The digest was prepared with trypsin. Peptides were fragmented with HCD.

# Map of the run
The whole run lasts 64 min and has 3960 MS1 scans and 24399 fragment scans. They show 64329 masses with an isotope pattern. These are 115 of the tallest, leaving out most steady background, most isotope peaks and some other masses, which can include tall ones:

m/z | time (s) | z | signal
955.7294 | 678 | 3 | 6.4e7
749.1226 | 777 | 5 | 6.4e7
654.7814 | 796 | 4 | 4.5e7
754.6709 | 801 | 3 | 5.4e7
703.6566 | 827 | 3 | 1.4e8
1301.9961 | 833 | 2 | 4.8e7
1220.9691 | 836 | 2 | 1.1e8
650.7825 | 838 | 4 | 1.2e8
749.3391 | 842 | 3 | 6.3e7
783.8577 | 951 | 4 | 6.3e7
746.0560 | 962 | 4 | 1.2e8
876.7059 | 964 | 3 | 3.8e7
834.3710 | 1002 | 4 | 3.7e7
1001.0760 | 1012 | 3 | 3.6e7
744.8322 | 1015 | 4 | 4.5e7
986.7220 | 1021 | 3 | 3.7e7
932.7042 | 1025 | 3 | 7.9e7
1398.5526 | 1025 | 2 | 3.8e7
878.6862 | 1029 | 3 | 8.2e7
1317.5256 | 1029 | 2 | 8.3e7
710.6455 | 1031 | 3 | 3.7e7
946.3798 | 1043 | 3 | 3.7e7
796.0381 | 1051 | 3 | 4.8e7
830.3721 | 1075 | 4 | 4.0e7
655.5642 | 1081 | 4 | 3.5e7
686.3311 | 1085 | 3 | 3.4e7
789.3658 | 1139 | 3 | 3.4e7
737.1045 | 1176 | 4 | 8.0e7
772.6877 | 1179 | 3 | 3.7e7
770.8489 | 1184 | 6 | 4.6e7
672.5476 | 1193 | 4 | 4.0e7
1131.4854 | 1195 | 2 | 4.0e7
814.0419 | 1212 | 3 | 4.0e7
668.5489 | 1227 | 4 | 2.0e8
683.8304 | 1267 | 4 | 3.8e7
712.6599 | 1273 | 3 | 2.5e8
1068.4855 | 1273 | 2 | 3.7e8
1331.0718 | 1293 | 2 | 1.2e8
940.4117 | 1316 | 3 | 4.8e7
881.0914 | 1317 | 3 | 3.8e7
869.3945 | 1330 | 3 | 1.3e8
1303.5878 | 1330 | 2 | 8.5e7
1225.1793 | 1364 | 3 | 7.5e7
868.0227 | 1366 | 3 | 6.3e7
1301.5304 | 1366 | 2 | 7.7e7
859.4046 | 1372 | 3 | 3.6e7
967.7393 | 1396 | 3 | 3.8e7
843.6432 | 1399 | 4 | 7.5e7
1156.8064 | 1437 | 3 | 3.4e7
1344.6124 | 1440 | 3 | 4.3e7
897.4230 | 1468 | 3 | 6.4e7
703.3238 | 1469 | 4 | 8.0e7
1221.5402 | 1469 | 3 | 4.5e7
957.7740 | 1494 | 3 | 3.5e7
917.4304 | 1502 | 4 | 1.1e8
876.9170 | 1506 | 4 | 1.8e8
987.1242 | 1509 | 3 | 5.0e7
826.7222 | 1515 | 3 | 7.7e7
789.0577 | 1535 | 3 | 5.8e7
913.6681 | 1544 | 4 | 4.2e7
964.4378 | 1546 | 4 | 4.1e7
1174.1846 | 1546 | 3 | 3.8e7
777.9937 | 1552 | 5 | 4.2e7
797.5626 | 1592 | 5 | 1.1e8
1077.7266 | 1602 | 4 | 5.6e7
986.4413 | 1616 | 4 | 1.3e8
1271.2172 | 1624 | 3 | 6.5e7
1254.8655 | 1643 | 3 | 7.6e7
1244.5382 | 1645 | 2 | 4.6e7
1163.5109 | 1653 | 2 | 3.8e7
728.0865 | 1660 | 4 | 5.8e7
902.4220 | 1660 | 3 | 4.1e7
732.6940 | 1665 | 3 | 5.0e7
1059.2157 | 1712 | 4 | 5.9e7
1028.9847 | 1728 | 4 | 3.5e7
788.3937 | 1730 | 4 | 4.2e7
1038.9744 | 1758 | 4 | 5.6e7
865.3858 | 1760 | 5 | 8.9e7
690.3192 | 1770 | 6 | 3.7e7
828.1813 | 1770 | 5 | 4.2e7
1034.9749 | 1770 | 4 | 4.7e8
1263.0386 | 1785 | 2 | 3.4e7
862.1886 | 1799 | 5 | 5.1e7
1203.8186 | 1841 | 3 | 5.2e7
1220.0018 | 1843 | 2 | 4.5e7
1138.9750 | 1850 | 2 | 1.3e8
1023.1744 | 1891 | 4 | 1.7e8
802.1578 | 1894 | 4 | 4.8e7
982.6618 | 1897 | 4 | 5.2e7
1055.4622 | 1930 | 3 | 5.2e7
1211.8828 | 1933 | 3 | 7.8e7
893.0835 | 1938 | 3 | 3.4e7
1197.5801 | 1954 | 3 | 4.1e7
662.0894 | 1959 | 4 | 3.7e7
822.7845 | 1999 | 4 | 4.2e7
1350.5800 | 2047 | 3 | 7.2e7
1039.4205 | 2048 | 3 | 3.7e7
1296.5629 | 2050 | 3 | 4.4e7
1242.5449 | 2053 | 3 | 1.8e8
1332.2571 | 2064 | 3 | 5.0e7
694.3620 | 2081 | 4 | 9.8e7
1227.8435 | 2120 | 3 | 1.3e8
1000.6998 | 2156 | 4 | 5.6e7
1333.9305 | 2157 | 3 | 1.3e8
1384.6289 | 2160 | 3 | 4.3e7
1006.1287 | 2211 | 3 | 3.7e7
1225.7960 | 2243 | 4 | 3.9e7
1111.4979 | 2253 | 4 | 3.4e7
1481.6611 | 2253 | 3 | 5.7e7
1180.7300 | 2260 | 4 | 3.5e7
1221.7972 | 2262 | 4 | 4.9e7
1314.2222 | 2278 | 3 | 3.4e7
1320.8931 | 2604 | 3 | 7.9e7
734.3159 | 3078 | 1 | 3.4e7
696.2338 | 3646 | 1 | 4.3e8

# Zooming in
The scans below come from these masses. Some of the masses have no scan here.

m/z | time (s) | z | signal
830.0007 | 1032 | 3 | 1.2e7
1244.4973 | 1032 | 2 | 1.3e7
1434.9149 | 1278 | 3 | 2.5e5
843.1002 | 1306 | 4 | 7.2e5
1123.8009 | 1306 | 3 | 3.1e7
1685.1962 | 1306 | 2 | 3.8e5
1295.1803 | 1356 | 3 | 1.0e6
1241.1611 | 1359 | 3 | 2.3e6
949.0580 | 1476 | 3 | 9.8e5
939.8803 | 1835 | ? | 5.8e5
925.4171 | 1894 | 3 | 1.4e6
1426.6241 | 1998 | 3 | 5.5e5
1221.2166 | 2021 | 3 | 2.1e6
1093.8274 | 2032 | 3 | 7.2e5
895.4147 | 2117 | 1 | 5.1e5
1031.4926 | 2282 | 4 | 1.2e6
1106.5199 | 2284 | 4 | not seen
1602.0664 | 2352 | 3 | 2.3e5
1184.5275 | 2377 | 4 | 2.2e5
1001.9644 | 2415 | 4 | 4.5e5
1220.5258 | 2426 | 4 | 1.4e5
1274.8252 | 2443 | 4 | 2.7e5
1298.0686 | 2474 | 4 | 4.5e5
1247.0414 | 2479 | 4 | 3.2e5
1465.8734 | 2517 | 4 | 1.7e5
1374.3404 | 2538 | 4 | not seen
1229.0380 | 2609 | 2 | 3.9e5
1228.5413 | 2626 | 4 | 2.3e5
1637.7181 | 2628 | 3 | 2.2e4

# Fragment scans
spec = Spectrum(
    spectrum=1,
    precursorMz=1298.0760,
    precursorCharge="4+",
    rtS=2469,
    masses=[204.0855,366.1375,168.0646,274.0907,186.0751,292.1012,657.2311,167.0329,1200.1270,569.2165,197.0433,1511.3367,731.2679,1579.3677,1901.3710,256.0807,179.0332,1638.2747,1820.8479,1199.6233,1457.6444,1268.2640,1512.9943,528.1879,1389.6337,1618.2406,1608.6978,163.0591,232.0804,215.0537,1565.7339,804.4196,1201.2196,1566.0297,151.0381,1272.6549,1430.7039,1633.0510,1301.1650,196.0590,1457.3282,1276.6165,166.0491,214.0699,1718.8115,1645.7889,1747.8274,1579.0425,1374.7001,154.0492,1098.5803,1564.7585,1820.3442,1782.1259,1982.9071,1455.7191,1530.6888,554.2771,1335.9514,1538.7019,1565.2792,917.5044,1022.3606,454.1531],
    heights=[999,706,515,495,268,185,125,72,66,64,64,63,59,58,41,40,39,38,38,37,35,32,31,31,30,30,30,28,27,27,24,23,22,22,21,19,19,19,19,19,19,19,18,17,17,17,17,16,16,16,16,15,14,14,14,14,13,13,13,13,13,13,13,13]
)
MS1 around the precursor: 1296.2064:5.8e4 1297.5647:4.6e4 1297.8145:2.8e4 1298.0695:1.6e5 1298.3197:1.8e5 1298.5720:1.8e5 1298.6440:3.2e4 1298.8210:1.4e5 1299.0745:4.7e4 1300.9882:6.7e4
Assignments: none made
Assignment: unidentified

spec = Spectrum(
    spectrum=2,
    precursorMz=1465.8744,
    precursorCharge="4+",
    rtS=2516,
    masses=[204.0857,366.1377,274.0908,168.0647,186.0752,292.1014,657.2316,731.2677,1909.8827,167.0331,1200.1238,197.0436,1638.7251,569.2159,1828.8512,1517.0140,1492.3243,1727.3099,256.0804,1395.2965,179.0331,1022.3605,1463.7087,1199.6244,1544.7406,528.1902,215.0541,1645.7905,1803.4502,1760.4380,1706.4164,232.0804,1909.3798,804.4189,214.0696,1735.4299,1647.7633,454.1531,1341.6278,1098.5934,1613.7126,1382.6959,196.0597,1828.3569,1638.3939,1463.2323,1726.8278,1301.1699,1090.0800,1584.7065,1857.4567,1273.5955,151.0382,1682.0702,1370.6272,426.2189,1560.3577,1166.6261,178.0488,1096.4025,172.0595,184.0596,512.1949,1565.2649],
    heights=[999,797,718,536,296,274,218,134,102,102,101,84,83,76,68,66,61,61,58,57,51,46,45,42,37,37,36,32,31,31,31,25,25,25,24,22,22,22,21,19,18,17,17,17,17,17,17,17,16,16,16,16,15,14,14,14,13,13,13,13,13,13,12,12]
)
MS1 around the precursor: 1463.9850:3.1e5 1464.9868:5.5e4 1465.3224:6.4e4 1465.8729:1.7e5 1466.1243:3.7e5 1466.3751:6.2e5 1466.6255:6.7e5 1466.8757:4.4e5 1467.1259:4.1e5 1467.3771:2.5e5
Assignments: none made
Assignment: not identified

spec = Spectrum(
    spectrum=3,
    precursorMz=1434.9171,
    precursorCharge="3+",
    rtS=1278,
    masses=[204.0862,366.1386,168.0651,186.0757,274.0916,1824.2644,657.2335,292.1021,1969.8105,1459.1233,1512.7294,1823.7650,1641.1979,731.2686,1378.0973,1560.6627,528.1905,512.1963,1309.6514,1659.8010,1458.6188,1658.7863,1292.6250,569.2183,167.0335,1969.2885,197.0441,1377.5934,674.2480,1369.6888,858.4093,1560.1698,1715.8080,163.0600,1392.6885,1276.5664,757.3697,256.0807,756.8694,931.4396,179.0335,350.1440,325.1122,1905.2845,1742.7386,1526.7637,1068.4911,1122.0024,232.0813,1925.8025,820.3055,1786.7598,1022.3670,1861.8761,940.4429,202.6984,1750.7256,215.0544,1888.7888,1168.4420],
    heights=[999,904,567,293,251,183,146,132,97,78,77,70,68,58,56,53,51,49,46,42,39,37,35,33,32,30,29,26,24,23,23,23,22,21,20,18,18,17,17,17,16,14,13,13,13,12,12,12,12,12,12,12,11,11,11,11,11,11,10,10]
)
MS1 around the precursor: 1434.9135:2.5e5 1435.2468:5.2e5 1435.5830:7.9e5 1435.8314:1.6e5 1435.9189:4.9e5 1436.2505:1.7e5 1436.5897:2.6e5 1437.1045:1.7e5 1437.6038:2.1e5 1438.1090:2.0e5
Assignments: none made
Assignment: unassigned

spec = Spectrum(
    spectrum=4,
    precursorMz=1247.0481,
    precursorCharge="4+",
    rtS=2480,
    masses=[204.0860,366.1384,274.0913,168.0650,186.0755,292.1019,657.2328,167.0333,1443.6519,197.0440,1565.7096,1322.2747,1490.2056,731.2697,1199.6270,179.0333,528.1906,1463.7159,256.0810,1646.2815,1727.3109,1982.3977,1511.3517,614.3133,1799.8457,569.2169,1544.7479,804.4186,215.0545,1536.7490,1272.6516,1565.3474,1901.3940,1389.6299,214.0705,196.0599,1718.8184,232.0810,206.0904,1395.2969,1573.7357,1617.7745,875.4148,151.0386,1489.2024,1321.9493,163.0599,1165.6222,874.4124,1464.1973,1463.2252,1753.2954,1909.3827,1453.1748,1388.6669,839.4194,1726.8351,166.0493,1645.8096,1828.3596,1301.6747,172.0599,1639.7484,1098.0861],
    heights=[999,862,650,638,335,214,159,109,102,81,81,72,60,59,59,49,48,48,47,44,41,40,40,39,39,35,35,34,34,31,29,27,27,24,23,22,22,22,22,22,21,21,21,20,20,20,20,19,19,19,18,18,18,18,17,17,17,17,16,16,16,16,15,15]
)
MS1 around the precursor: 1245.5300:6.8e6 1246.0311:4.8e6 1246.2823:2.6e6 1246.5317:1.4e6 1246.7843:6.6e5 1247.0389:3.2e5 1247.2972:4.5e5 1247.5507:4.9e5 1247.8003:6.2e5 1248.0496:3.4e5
Assignments: none made
Assignment: unassigned

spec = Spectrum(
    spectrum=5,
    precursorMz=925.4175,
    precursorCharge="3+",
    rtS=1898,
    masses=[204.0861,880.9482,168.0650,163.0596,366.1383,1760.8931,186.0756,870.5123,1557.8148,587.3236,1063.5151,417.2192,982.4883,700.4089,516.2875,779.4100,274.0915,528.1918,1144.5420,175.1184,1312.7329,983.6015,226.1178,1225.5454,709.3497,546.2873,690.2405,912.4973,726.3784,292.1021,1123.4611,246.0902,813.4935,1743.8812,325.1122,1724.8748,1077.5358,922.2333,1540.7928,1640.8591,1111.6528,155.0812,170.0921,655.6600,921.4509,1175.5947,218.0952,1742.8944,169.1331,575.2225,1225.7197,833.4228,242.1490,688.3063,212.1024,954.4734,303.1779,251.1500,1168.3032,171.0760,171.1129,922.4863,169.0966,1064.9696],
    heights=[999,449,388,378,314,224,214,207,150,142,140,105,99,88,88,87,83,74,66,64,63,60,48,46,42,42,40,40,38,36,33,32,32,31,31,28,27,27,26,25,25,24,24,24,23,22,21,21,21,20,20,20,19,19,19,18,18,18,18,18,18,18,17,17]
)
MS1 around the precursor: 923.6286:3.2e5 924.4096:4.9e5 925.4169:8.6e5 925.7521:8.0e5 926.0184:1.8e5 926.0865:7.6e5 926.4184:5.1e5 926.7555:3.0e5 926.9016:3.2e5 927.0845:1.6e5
Assignments: 175.12 is y1, 303.18 is y2, 417.22 is y3, 516.29 is y4, 587.32 is y5, 700.41 is y6, 813.49 is y7, 870.51 is y8, 983.60 is y9, 1111.65 is y10, 1312.73 is y12, 246.09 is b2, 575.22 is b5, 688.31 is b6, 954.47 is b9-17, 218.10 is a2, 168.07 is HexNAc-2H2O oxonium, 186.08 is HexNAc-H2O oxonium, 204.09 is HexNAc oxonium, 366.14 is HexHexNAc oxonium, 528.19 is Hex2HexNAc oxonium, 709.35 is Y3(3+), 779.41 is Y0(2+), 880.95 is Y1(2+), 982.49 is Y2(2+), 1063.52 is Y3(2+), 1144.54 is Y4(2+), 1557.81 is Y0, 1760.89 is Y1, 171.11 is int LG, 242.15 is int QL
Assignment: NMSNQLGLLAVNQR, glycosylated (about 1216 Da of glycan, composition uncertain)
How sure: 90%
Other candidates: n/a

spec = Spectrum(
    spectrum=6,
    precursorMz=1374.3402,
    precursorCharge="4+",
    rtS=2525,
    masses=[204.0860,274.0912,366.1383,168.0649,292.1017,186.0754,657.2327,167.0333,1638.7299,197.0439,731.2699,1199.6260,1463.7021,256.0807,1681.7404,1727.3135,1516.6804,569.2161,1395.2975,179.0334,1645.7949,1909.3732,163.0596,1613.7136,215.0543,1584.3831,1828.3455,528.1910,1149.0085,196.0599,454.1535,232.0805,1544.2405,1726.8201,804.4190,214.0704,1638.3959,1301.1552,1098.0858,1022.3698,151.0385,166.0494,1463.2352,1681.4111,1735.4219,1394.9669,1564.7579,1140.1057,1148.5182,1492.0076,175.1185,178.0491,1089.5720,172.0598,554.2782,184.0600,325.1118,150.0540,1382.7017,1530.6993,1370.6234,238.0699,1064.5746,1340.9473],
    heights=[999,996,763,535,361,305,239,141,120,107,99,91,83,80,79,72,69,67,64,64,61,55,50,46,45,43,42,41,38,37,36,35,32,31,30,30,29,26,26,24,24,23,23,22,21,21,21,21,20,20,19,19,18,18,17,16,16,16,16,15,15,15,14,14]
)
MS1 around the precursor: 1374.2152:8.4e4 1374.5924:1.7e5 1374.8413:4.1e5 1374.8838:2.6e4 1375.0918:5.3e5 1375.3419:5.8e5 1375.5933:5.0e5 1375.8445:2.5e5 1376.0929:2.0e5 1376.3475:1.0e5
Assignments: 175.12 is y1, 554.28 is y4, 804.42 is y6, 1064.57 is y8, 168.06 is HexNAc-2H2O oxonium, 186.08 is HexNAc-H2O oxonium, 204.09 is HexNAc oxonium, 274.09 is NeuAc-H2O oxonium, 292.10 is NeuAc oxonium, 366.14 is HexHexNAc oxonium, 528.19 is Hex2HexNAc oxonium, 657.23 is HexHexNAcNeuAc oxonium, 1098.09 is Y0(2+), 1199.63 is Y1(2+), 1301.16 is Y2(2+), 1463.24 is Y4(2+), 1544.24 is Y5(2+)
Assignment: LGSFEGLVNLTFIHLQHNR with an N-glycan of about 3298 Da, composition not settled, taking the precursor as the M+1 isotope peak
How sure: 90%
Other candidates: n/a

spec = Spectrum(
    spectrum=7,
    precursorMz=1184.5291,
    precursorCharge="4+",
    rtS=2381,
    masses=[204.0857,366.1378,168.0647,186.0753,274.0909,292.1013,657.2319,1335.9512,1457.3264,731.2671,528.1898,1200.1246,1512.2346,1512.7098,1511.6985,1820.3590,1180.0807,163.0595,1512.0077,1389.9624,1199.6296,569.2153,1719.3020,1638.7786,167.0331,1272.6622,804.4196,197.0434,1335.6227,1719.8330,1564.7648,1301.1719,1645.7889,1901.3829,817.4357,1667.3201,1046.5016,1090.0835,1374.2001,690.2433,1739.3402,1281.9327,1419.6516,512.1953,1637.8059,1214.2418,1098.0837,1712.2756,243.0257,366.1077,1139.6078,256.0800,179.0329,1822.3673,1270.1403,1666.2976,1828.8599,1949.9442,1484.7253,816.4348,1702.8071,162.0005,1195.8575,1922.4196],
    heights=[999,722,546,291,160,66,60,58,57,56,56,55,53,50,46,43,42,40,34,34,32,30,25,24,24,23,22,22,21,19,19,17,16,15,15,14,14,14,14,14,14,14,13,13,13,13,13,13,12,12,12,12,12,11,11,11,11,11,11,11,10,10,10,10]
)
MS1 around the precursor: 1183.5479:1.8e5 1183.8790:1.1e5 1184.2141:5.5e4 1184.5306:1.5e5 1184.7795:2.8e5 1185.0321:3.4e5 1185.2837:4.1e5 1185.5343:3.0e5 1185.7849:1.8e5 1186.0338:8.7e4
Assignments: none made
Assignment: unidentified

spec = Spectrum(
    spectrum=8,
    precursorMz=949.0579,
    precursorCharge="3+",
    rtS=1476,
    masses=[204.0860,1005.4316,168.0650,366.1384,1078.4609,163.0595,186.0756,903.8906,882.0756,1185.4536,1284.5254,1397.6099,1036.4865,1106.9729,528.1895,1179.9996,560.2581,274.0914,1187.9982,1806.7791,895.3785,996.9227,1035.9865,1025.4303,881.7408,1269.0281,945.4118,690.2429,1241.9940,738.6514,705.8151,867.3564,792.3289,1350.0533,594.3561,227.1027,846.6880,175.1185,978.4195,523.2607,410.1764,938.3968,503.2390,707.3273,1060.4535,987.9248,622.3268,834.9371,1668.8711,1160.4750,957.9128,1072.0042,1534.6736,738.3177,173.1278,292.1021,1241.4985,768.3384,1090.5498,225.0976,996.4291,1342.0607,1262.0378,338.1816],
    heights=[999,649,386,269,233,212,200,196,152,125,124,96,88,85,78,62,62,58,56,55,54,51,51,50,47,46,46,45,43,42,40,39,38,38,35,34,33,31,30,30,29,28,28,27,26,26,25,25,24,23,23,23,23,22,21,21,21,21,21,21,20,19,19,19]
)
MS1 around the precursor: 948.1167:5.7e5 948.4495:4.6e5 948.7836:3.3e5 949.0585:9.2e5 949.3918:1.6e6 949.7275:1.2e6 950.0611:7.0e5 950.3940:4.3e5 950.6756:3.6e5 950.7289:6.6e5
Assignments: 175.12 is y1, 503.24 is y4, 560.26 is y5, 707.33 is y6, 867.36 is y7, 938.40 is y8, 1025.43 is y9, 1185.45 is y10, 1284.53 is y11, 1397.61 is y12, 1534.67 is y13, 410.18 is b4, 523.26 is b5, 622.33 is b6, 168.07 is HexNAc-2H2O oxonium, 186.08 is HexNAc-H2O oxonium, 204.09 is HexNAc oxonium, 366.14 is HexHexNAc oxonium, 528.19 is Hex2HexNAc oxonium, 738.32 is Y2(3+), 792.33 is Y3(3+), 903.89 is Y0(2+), 1005.43 is Y1(2+), 1078.46 is Y1+Fuc(2+), 1106.97 is Y2(2+), 1180.00 is Y2+Fuc(2+), 1188.00 is Y3(2+), 1269.03 is Y4(2+), 1350.05 is Y5(2+), 1806.78 is Y0, 225.10 is int SH, 338.18 is int SHL, 738.65 is Y2(3+) iso1
Assignment: NASHLVC[Carbamidomethyl]SAC[Carbamidomethyl]FGPC[Carbamidomethyl]AR carrying about 1038 Da of N-glycan of unsettled composition
How sure: 90%
Other candidates: n/a

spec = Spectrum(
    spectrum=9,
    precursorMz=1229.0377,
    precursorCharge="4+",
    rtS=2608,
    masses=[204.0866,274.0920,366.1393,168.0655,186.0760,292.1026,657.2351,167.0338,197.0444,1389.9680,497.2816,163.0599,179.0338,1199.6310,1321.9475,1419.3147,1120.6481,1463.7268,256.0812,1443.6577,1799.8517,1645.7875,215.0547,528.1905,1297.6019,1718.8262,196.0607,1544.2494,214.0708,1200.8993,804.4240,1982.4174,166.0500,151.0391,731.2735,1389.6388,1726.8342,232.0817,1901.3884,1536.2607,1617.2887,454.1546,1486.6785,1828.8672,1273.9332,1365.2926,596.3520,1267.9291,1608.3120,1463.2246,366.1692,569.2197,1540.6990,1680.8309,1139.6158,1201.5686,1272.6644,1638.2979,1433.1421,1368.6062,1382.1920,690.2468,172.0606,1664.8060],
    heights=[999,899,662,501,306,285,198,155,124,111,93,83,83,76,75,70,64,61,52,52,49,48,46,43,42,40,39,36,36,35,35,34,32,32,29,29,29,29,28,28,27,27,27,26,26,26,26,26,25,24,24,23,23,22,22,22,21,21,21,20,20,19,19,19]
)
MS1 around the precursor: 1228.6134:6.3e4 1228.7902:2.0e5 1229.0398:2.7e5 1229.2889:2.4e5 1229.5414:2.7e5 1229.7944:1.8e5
Assignments: none made
Assignment: unassigned

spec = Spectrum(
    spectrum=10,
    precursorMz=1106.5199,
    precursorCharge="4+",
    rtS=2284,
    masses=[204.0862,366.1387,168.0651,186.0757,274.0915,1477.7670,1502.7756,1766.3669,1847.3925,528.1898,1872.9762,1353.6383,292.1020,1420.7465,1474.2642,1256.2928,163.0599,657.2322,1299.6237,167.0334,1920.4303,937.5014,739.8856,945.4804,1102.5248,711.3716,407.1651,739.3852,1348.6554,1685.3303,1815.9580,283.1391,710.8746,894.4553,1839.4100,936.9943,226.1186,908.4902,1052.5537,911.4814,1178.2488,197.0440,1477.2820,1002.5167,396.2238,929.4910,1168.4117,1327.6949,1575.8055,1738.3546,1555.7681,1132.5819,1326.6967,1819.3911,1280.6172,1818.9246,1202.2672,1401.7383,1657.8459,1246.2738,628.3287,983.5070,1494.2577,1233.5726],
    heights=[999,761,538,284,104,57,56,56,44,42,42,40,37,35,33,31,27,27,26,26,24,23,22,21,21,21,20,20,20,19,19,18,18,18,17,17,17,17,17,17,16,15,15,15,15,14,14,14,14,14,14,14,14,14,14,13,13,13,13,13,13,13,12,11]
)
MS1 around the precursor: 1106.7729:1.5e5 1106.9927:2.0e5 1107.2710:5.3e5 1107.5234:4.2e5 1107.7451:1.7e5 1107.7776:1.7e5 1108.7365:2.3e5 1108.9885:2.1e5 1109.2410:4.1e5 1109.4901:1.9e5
Assignments: none made
Assignment: not identified

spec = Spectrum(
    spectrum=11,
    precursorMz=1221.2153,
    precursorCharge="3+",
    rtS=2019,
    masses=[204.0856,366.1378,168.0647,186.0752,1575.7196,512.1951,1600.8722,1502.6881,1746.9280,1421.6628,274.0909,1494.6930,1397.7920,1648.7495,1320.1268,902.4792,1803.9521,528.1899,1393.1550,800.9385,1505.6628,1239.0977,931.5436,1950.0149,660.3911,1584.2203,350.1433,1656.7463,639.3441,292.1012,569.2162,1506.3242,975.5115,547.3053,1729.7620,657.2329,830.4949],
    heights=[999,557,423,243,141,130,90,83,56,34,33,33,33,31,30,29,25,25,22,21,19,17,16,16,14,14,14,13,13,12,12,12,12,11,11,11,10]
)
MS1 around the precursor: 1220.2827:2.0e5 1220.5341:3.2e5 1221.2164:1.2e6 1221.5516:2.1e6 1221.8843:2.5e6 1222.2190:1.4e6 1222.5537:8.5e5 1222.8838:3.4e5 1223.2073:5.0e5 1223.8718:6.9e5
Assignments: 547.31 is y5, 660.39 is y6, 830.49 is y8, 931.54 is y9, 639.34 is b7, 168.06 is HexNAc-2H2O oxonium, 186.08 is HexNAc-H2O oxonium, 204.09 is HexNAc oxonium, 274.09 is NeuAc-H2O oxonium, 292.10 is NeuAc oxonium, 366.14 is HexHexNAc oxonium, 512.20 is HexHexNAcFuc oxonium, 528.19 is Hex2HexNAc oxonium, 657.23 is HexHexNAcNeuAc oxonium, 800.94 is Y1(2+), 902.48 is Y2(2+), 975.51 is Y2+Fuc(2+), 1397.79 is Y0, 1600.87 is Y1, 1746.93 is Y1+Fuc, 1803.95 is Y2, 1950.01 is Y2+Fuc
Assignment: VPGN[Glycan:HexNAc5Hex5Fuc1NeuAc1]VTAVLGETLK picked at isotope +1
How sure: 90%
Other candidates: n/a

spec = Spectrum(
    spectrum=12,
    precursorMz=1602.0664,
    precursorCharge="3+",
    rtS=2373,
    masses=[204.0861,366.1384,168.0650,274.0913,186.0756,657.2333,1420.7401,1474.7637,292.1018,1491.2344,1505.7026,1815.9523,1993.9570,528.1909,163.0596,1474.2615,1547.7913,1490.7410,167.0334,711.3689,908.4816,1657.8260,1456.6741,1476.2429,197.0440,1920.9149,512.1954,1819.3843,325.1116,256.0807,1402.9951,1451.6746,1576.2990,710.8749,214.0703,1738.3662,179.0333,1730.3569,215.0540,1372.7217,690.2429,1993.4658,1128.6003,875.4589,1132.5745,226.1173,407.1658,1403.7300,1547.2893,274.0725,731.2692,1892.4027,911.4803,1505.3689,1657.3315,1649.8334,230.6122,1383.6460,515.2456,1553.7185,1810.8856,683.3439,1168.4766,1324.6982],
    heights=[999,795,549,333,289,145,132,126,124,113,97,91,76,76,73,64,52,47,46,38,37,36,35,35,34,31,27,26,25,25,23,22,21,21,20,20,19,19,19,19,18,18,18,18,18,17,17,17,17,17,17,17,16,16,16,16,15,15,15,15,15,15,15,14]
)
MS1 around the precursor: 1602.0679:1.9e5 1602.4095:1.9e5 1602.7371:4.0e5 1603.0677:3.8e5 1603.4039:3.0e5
Assignments: none made
Assignment: unassigned

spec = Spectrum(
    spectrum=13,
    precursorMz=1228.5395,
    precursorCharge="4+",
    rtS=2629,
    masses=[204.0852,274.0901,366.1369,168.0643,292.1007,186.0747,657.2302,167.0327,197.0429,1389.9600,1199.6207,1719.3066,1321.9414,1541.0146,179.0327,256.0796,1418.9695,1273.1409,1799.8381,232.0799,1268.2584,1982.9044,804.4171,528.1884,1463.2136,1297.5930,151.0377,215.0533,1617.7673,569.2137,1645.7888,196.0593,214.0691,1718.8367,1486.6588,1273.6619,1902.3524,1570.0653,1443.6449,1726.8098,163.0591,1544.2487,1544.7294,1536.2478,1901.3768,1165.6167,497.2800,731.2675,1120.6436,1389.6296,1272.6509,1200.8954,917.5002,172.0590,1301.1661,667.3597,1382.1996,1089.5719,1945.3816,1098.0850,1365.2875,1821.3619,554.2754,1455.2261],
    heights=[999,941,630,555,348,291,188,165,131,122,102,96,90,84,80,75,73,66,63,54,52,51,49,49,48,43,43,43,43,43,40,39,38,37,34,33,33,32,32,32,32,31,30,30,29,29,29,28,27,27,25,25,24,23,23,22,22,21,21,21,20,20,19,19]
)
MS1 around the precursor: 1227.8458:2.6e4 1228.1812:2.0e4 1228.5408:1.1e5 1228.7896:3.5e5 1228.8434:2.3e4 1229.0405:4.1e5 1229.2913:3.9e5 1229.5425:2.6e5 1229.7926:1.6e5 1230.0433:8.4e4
Assignments: 554.28 is y4, 667.36 is y5, 804.42 is y6, 917.50 is y7, 1165.62 is y9, 168.06 is HexNAc-2H2O oxonium, 186.07 is HexNAc-H2O oxonium, 204.09 is HexNAc oxonium, 274.09 is NeuAc-H2O oxonium, 292.10 is NeuAc oxonium, 366.14 is HexHexNAc oxonium, 528.19 is Hex2HexNAc oxonium, 657.23 is HexHexNAcNeuAc oxonium, 1098.09 is Y0(2+), 1199.62 is Y1(2+), 1272.65 is Y1+Fuc(2+), 1301.17 is Y2(2+), 1463.21 is Y4(2+), 1544.25 is Y5(2+)
Assignment: LGSFEGLVN[Glycan:HexNAc5Hex6Fuc1NeuAc2]LTFIHLQHNR
How sure: 90%
Other candidates: n/a

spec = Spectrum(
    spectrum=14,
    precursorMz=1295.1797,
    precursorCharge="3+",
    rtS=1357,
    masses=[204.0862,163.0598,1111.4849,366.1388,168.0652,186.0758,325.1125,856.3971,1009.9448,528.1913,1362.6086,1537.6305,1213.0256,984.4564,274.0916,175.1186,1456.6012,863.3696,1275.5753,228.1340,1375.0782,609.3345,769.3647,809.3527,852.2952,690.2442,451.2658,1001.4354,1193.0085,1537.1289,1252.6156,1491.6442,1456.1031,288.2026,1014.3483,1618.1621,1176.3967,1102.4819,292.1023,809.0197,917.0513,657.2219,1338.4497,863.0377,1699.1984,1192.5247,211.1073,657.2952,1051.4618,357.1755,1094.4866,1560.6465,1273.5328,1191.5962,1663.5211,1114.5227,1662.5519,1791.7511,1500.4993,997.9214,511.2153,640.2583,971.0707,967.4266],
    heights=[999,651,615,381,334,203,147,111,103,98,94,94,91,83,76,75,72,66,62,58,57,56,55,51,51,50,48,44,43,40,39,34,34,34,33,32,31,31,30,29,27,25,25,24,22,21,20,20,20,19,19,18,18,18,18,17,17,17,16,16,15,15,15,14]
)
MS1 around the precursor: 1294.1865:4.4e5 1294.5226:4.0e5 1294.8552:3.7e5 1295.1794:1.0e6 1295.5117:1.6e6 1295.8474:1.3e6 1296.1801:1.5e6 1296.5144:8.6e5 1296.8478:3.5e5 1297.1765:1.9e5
Assignments: 175.12 is y1, 288.20 is y2, 451.27 is y3, 609.33 is y5, 769.36 is y6, 856.40 is y7, 984.46 is y8, 1275.58 is y10, 1362.61 is y11, 1491.64 is y12, 1791.75 is y15, 228.13 is b2, 357.18 is b3, 967.43 is y8-17, 211.11 is b2-17, 511.22 is b5-17, 640.26 is b6-17, 168.07 is HexNAc-2H2O oxonium, 186.08 is HexNAc-H2O oxonium, 204.09 is HexNAc oxonium, 366.14 is HexHexNAc oxonium, 528.19 is Hex2HexNAc oxonium, 809.02 is Y2(3+), 863.04 is Y3(3+), 917.05 is Y4(3+), 971.07 is Y5(3+), 1009.94 is Y0(2+), 1111.48 is Y1(2+), 1213.03 is Y2(2+), 1375.08 is Y4(2+), 1456.10 is Y5(2+), 809.35 is Y2(3+) iso1, 863.37 is Y3(3+) iso1, 1456.60 is Y5(2+) iso1
Assignment: VQEGNESYQQSC[Carbamidomethyl]GTYLR with an N-glycan of about 1865 Da, composition not settled
How sure: 90%
Other candidates: n/a

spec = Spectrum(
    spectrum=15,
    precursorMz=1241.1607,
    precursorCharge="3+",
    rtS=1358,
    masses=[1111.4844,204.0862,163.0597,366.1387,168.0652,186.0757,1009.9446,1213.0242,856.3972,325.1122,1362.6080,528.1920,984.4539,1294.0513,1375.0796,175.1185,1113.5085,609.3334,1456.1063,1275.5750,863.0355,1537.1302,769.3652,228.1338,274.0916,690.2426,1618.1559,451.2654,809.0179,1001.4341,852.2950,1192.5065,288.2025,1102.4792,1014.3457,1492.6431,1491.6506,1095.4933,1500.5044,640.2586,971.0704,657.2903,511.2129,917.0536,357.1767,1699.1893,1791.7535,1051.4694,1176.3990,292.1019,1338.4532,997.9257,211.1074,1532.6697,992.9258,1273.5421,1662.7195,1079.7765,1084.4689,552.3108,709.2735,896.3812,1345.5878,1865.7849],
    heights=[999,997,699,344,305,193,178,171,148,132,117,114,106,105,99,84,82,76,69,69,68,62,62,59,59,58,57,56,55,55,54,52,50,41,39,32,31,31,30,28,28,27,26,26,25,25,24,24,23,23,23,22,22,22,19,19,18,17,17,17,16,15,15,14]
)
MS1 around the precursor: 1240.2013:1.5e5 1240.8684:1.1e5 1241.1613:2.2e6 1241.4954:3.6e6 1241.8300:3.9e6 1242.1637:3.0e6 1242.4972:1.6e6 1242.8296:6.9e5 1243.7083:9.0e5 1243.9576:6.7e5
Assignments: 175.12 is y1, 288.20 is y2, 451.27 is y3, 552.31 is y4, 609.33 is y5, 769.37 is y6, 856.40 is y7, 984.45 is y8, 1275.58 is y10, 1362.61 is y11, 1491.65 is y12, 1662.72 is y14, 1791.75 is y15, 896.38 is y15(2+), 228.13 is b2, 357.18 is b3, 1095.49 is y9-17, 1345.59 is y11-17, 211.11 is b2-17, 511.21 is b5-17, 640.26 is b6-17, 168.07 is HexNAc-2H2O oxonium, 186.08 is HexNAc-H2O oxonium, 204.09 is HexNAc oxonium, 366.14 is HexHexNAc oxonium, 528.19 is Hex2HexNAc oxonium, 809.02 is Y2(3+), 863.04 is Y3(3+), 917.05 is Y4(3+), 971.07 is Y5(3+), 1009.94 is Y0(2+), 1111.48 is Y1(2+), 1213.02 is Y2(2+), 1294.05 is Y3(2+), 1375.08 is Y4(2+), 1456.11 is Y5(2+), 1492.64 is y12 iso1
Assignment: VQEGNESYQQSC[Carbamidomethyl]GTYLR, glycosylated (about 1703 Da of glycan, composition uncertain)
How sure: 90%
Other candidates: n/a

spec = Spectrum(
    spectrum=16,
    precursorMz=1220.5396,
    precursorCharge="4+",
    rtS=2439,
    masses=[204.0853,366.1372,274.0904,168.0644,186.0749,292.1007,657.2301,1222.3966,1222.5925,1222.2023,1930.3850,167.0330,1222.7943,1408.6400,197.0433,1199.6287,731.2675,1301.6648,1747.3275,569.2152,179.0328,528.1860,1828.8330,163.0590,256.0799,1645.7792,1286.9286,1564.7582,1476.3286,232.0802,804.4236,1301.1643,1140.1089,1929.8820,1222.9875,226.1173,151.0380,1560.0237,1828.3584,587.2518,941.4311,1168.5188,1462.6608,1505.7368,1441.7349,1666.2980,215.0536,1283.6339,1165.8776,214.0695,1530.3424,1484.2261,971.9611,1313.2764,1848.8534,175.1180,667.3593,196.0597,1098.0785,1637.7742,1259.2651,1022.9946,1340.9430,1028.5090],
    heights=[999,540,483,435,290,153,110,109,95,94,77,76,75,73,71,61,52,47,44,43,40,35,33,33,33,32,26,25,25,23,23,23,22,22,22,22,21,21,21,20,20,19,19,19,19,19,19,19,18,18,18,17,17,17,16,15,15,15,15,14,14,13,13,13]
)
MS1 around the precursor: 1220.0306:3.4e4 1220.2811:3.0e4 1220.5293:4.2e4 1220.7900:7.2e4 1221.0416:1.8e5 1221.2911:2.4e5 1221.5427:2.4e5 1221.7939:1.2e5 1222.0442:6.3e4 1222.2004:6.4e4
Assignments: none made
Assignment: unidentified

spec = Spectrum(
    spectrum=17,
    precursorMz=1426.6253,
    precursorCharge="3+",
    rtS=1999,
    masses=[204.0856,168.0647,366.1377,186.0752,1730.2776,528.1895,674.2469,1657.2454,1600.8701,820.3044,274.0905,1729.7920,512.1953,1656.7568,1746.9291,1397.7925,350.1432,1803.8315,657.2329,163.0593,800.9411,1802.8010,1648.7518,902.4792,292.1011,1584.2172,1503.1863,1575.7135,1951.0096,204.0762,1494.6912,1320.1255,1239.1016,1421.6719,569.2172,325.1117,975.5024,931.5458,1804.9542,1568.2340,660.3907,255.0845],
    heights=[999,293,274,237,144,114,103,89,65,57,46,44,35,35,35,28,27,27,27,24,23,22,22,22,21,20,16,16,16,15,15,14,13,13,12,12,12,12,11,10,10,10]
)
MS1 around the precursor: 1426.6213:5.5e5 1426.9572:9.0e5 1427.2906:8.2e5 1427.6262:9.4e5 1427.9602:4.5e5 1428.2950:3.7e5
Assignments: none made
Assignment: no confident match

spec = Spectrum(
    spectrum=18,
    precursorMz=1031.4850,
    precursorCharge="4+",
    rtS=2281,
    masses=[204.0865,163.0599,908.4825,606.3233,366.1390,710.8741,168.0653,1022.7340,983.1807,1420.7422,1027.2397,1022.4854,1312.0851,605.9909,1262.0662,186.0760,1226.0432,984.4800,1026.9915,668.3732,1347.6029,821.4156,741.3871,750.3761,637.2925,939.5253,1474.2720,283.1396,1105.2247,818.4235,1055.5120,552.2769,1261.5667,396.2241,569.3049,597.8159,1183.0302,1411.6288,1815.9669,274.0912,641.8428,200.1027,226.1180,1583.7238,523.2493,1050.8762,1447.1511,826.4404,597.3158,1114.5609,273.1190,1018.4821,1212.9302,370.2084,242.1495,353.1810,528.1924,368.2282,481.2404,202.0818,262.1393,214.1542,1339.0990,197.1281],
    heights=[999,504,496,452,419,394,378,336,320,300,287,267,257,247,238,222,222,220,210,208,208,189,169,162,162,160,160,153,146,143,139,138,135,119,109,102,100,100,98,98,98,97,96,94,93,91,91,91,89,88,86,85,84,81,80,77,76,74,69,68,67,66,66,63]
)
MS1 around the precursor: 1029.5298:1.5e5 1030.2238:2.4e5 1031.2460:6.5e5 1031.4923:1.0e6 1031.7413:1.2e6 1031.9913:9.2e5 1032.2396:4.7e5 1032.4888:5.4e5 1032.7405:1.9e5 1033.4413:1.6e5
Assignments: none made
Assignment: no peptide assigned

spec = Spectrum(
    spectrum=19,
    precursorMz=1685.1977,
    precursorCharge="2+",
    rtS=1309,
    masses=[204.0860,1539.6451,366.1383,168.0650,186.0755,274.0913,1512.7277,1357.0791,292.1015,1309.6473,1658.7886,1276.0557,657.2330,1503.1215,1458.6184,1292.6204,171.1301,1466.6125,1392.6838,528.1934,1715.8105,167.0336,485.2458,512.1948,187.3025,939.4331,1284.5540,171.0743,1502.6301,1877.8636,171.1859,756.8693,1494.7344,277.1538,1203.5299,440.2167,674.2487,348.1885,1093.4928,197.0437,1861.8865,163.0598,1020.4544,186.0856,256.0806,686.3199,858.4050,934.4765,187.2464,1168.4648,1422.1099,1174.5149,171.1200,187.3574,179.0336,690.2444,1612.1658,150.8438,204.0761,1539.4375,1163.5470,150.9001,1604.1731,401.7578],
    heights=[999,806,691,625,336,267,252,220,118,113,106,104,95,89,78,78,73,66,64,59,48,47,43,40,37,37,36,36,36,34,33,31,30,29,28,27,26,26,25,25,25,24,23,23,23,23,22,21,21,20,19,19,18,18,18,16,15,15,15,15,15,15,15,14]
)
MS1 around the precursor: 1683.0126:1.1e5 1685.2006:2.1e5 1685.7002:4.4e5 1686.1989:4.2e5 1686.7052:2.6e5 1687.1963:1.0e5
Assignments: 348.19 is y3, 485.25 is y4, 686.32 is y6, 277.15 is b2, 440.22 is b3, 1163.55 is b10, 168.07 is HexNAc-2H2O oxonium, 186.08 is HexNAc-H2O oxonium, 204.09 is HexNAc oxonium, 274.09 is NeuAc-H2O oxonium, 292.10 is NeuAc oxonium, 366.14 is HexHexNAc oxonium, 512.19 is HexHexNAcFuc oxonium, 528.19 is Hex2HexNAc oxonium, 657.23 is HexHexNAcNeuAc oxonium, 756.87 is Y1(2+), 858.41 is Y2(2+), 939.43 is Y3(2+), 1020.45 is Y4(2+), 1309.65 is Y0, 1512.73 is Y1, 1658.79 is Y1+Fuc, 1715.81 is Y2, 1877.86 is Y3
Assignment: YLYLASN[Glycan:HexNAc4Hex5Fuc1NeuAc1]HSNK
How sure: 90%
Other candidates: n/a

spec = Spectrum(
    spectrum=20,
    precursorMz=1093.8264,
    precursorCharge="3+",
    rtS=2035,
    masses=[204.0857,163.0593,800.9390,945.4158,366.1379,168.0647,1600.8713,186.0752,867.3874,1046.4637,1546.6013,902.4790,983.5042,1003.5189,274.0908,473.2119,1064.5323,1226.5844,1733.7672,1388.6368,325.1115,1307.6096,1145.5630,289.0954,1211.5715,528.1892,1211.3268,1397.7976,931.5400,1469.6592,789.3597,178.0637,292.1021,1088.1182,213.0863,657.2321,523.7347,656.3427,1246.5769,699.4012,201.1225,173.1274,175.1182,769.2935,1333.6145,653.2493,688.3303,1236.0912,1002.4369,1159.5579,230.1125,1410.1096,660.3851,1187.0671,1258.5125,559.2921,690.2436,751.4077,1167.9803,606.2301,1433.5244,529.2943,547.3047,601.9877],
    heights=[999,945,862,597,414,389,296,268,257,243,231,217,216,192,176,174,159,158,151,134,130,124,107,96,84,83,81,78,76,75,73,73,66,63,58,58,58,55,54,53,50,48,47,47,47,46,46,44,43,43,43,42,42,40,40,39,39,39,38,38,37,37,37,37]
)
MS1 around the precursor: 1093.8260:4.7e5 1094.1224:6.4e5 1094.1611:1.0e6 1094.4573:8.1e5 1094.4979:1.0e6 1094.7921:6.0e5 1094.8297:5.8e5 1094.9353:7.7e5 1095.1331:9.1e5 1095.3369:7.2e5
Assignments: 547.30 is y5, 660.39 is y6, 931.54 is y9, 529.29 is y5-18, 168.06 is HexNAc-2H2O oxonium, 186.08 is HexNAc-H2O oxonium, 204.09 is HexNAc oxonium, 274.09 is NeuAc-H2O oxonium, 292.10 is NeuAc oxonium, 366.14 is HexHexNAc oxonium, 528.19 is Hex2HexNAc oxonium, 601.99 is Y2(3+), 657.23 is HexHexNAcNeuAc oxonium, 699.40 is Y0(2+), 800.94 is Y1(2+), 902.48 is Y2(2+), 983.50 is Y3(2+), 1064.53 is Y4(2+), 1145.56 is Y5(2+), 1397.80 is Y0, 1600.87 is Y1, 173.13 is int VT-28, 201.12 is int VT
Assignment: VPGNVTAVLGETLK carrying about 1882 Da of N-glycan of unsettled composition
How sure: 90%
Other candidates: n/a

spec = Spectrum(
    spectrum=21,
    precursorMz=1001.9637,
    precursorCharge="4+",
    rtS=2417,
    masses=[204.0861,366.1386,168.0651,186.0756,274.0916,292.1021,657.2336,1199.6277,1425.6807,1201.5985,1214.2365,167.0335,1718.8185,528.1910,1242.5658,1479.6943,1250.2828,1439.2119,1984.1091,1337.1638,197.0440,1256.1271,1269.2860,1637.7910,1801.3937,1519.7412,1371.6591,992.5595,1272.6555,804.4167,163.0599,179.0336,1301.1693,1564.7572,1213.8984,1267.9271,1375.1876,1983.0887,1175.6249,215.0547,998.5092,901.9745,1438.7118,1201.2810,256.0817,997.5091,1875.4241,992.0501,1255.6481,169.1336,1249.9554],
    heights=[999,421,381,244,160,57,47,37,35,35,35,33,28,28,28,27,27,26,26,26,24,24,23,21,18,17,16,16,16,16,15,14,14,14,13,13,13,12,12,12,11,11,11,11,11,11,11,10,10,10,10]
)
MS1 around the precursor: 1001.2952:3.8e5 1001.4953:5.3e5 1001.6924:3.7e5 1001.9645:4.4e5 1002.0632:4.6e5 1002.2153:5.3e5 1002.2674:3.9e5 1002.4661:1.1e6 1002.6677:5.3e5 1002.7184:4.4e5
Assignments: none made
Assignment: not identified

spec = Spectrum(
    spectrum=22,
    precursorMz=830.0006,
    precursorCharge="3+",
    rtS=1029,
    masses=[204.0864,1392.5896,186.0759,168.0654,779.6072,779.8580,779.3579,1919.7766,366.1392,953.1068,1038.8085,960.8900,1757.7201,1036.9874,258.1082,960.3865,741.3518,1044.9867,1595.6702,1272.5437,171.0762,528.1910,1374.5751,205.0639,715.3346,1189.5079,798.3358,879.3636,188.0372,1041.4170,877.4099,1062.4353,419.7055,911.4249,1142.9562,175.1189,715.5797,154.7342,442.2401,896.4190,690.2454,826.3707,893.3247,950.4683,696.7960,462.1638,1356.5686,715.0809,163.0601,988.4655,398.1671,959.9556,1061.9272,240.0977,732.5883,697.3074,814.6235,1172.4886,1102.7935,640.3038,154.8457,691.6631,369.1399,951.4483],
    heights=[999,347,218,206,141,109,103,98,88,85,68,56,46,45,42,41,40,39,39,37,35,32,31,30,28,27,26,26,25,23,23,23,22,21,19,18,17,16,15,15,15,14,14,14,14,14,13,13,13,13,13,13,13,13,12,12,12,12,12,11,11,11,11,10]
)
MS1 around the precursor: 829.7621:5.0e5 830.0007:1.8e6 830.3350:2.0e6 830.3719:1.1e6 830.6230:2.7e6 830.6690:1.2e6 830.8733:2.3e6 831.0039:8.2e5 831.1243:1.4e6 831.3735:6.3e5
Assignments: 175.12 is y1, 640.30 is y5, 369.14 is b3-18, 168.07 is HexNAc-2H2O oxonium, 186.08 is HexNAc-H2O oxonium, 204.09 is HexNAc oxonium, 366.14 is HexHexNAc oxonium, 528.19 is Hex2HexNAc oxonium, 696.80 is Y1(2+), 798.34 is Y2(2+), 879.36 is Y3(2+), 960.39 is Y4(2+), 1041.42 is Y5(2+), 1189.51 is Y0, 1392.59 is Y1, 1595.67 is Y2, 1757.72 is Y3, 1919.78 is Y4, 240.10 is int EQ-18, 258.11 is int EQ, 960.89 is Y4(2+) iso1
Assignment: EEQYN[Glycan:HexNAc4Hex3]STYR
How sure: 90%
Other candidates: n/a

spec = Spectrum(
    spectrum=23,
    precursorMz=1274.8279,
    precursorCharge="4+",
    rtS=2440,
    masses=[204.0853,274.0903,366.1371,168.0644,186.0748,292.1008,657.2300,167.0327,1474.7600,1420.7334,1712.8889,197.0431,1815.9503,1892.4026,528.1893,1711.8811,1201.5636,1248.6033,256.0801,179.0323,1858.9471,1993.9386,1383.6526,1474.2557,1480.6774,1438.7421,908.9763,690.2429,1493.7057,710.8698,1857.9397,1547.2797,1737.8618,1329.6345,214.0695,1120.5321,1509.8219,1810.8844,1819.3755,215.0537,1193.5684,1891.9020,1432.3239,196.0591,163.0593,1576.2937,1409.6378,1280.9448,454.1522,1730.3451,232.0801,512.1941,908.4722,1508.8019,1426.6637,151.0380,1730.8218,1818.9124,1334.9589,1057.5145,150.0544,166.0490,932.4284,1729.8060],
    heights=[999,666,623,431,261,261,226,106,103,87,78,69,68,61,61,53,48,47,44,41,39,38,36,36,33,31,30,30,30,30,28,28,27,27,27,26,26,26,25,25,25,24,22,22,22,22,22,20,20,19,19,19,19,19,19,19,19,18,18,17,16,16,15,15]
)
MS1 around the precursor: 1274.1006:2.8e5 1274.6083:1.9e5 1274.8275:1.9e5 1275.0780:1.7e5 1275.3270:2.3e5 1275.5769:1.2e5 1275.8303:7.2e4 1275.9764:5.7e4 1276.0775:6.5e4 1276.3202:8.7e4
Assignments: none made
Assignment: unknown

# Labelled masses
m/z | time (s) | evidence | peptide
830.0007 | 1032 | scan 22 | EEQYN[Glycan:HexNAc4Hex3]STYR
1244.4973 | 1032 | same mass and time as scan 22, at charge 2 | EEQYN[Glycan:HexNAc4Hex3]STYR
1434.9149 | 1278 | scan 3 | unassigned
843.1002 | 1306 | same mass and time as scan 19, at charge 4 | YLYLASN[Glycan:HexNAc4Hex5Fuc1NeuAc1]HSNK
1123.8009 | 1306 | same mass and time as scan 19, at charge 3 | YLYLASN[Glycan:HexNAc4Hex5Fuc1NeuAc1]HSNK
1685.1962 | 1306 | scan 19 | YLYLASN[Glycan:HexNAc4Hex5Fuc1NeuAc1]HSNK
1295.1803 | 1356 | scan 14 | VQEGNESYQQSC[Carbamidomethyl]GTYLR, glycosylated (about 1865 Da of glycan, composition uncertain)
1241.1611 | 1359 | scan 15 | VQEGNESYQQSC[Carbamidomethyl]GTYLR, glycosylated (about 1703 Da of glycan, composition uncertain)
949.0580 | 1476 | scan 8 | NASHLVC[Carbamidomethyl]SAC[Carbamidomethyl]FGPC[Carbamidomethyl]AR plus an N-glycan near 1038 Da; its composition is open
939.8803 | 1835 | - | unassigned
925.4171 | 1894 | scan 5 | NMSNQLGLLAVNQR carrying about 1216 Da of N-glycan of unsettled composition
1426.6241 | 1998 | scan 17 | unassigned
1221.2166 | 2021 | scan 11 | VPGN[Glycan:HexNAc5Hex5Fuc1NeuAc1]VTAVLGETLK picked at isotope +1
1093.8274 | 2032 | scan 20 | VPGNVTAVLGETLK with an N-glycan of about 1882 Da, composition not settled
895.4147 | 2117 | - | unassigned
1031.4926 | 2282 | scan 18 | unassigned
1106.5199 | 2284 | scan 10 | unassigned
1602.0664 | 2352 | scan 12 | unassigned
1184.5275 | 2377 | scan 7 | unassigned
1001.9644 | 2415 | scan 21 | unassigned
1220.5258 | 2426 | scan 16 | unassigned
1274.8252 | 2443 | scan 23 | unassigned
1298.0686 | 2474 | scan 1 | unassigned
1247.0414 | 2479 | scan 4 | unassigned
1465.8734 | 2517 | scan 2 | unassigned
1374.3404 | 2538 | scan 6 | LGSFEGLVNLTFIHLQHNR, glycosylated (about 3298 Da of glycan, composition uncertain), taking the precursor as the M+1 isotope peak
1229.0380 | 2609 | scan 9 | unassigned
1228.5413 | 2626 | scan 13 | LGSFEGLVN[Glycan:HexNAc5Hex6Fuc1NeuAc2]LTFIHLQHNR
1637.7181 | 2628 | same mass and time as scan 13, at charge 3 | LGSFEGLVN[Glycan:HexNAc5Hex6Fuc1NeuAc2]LTFIHLQHNR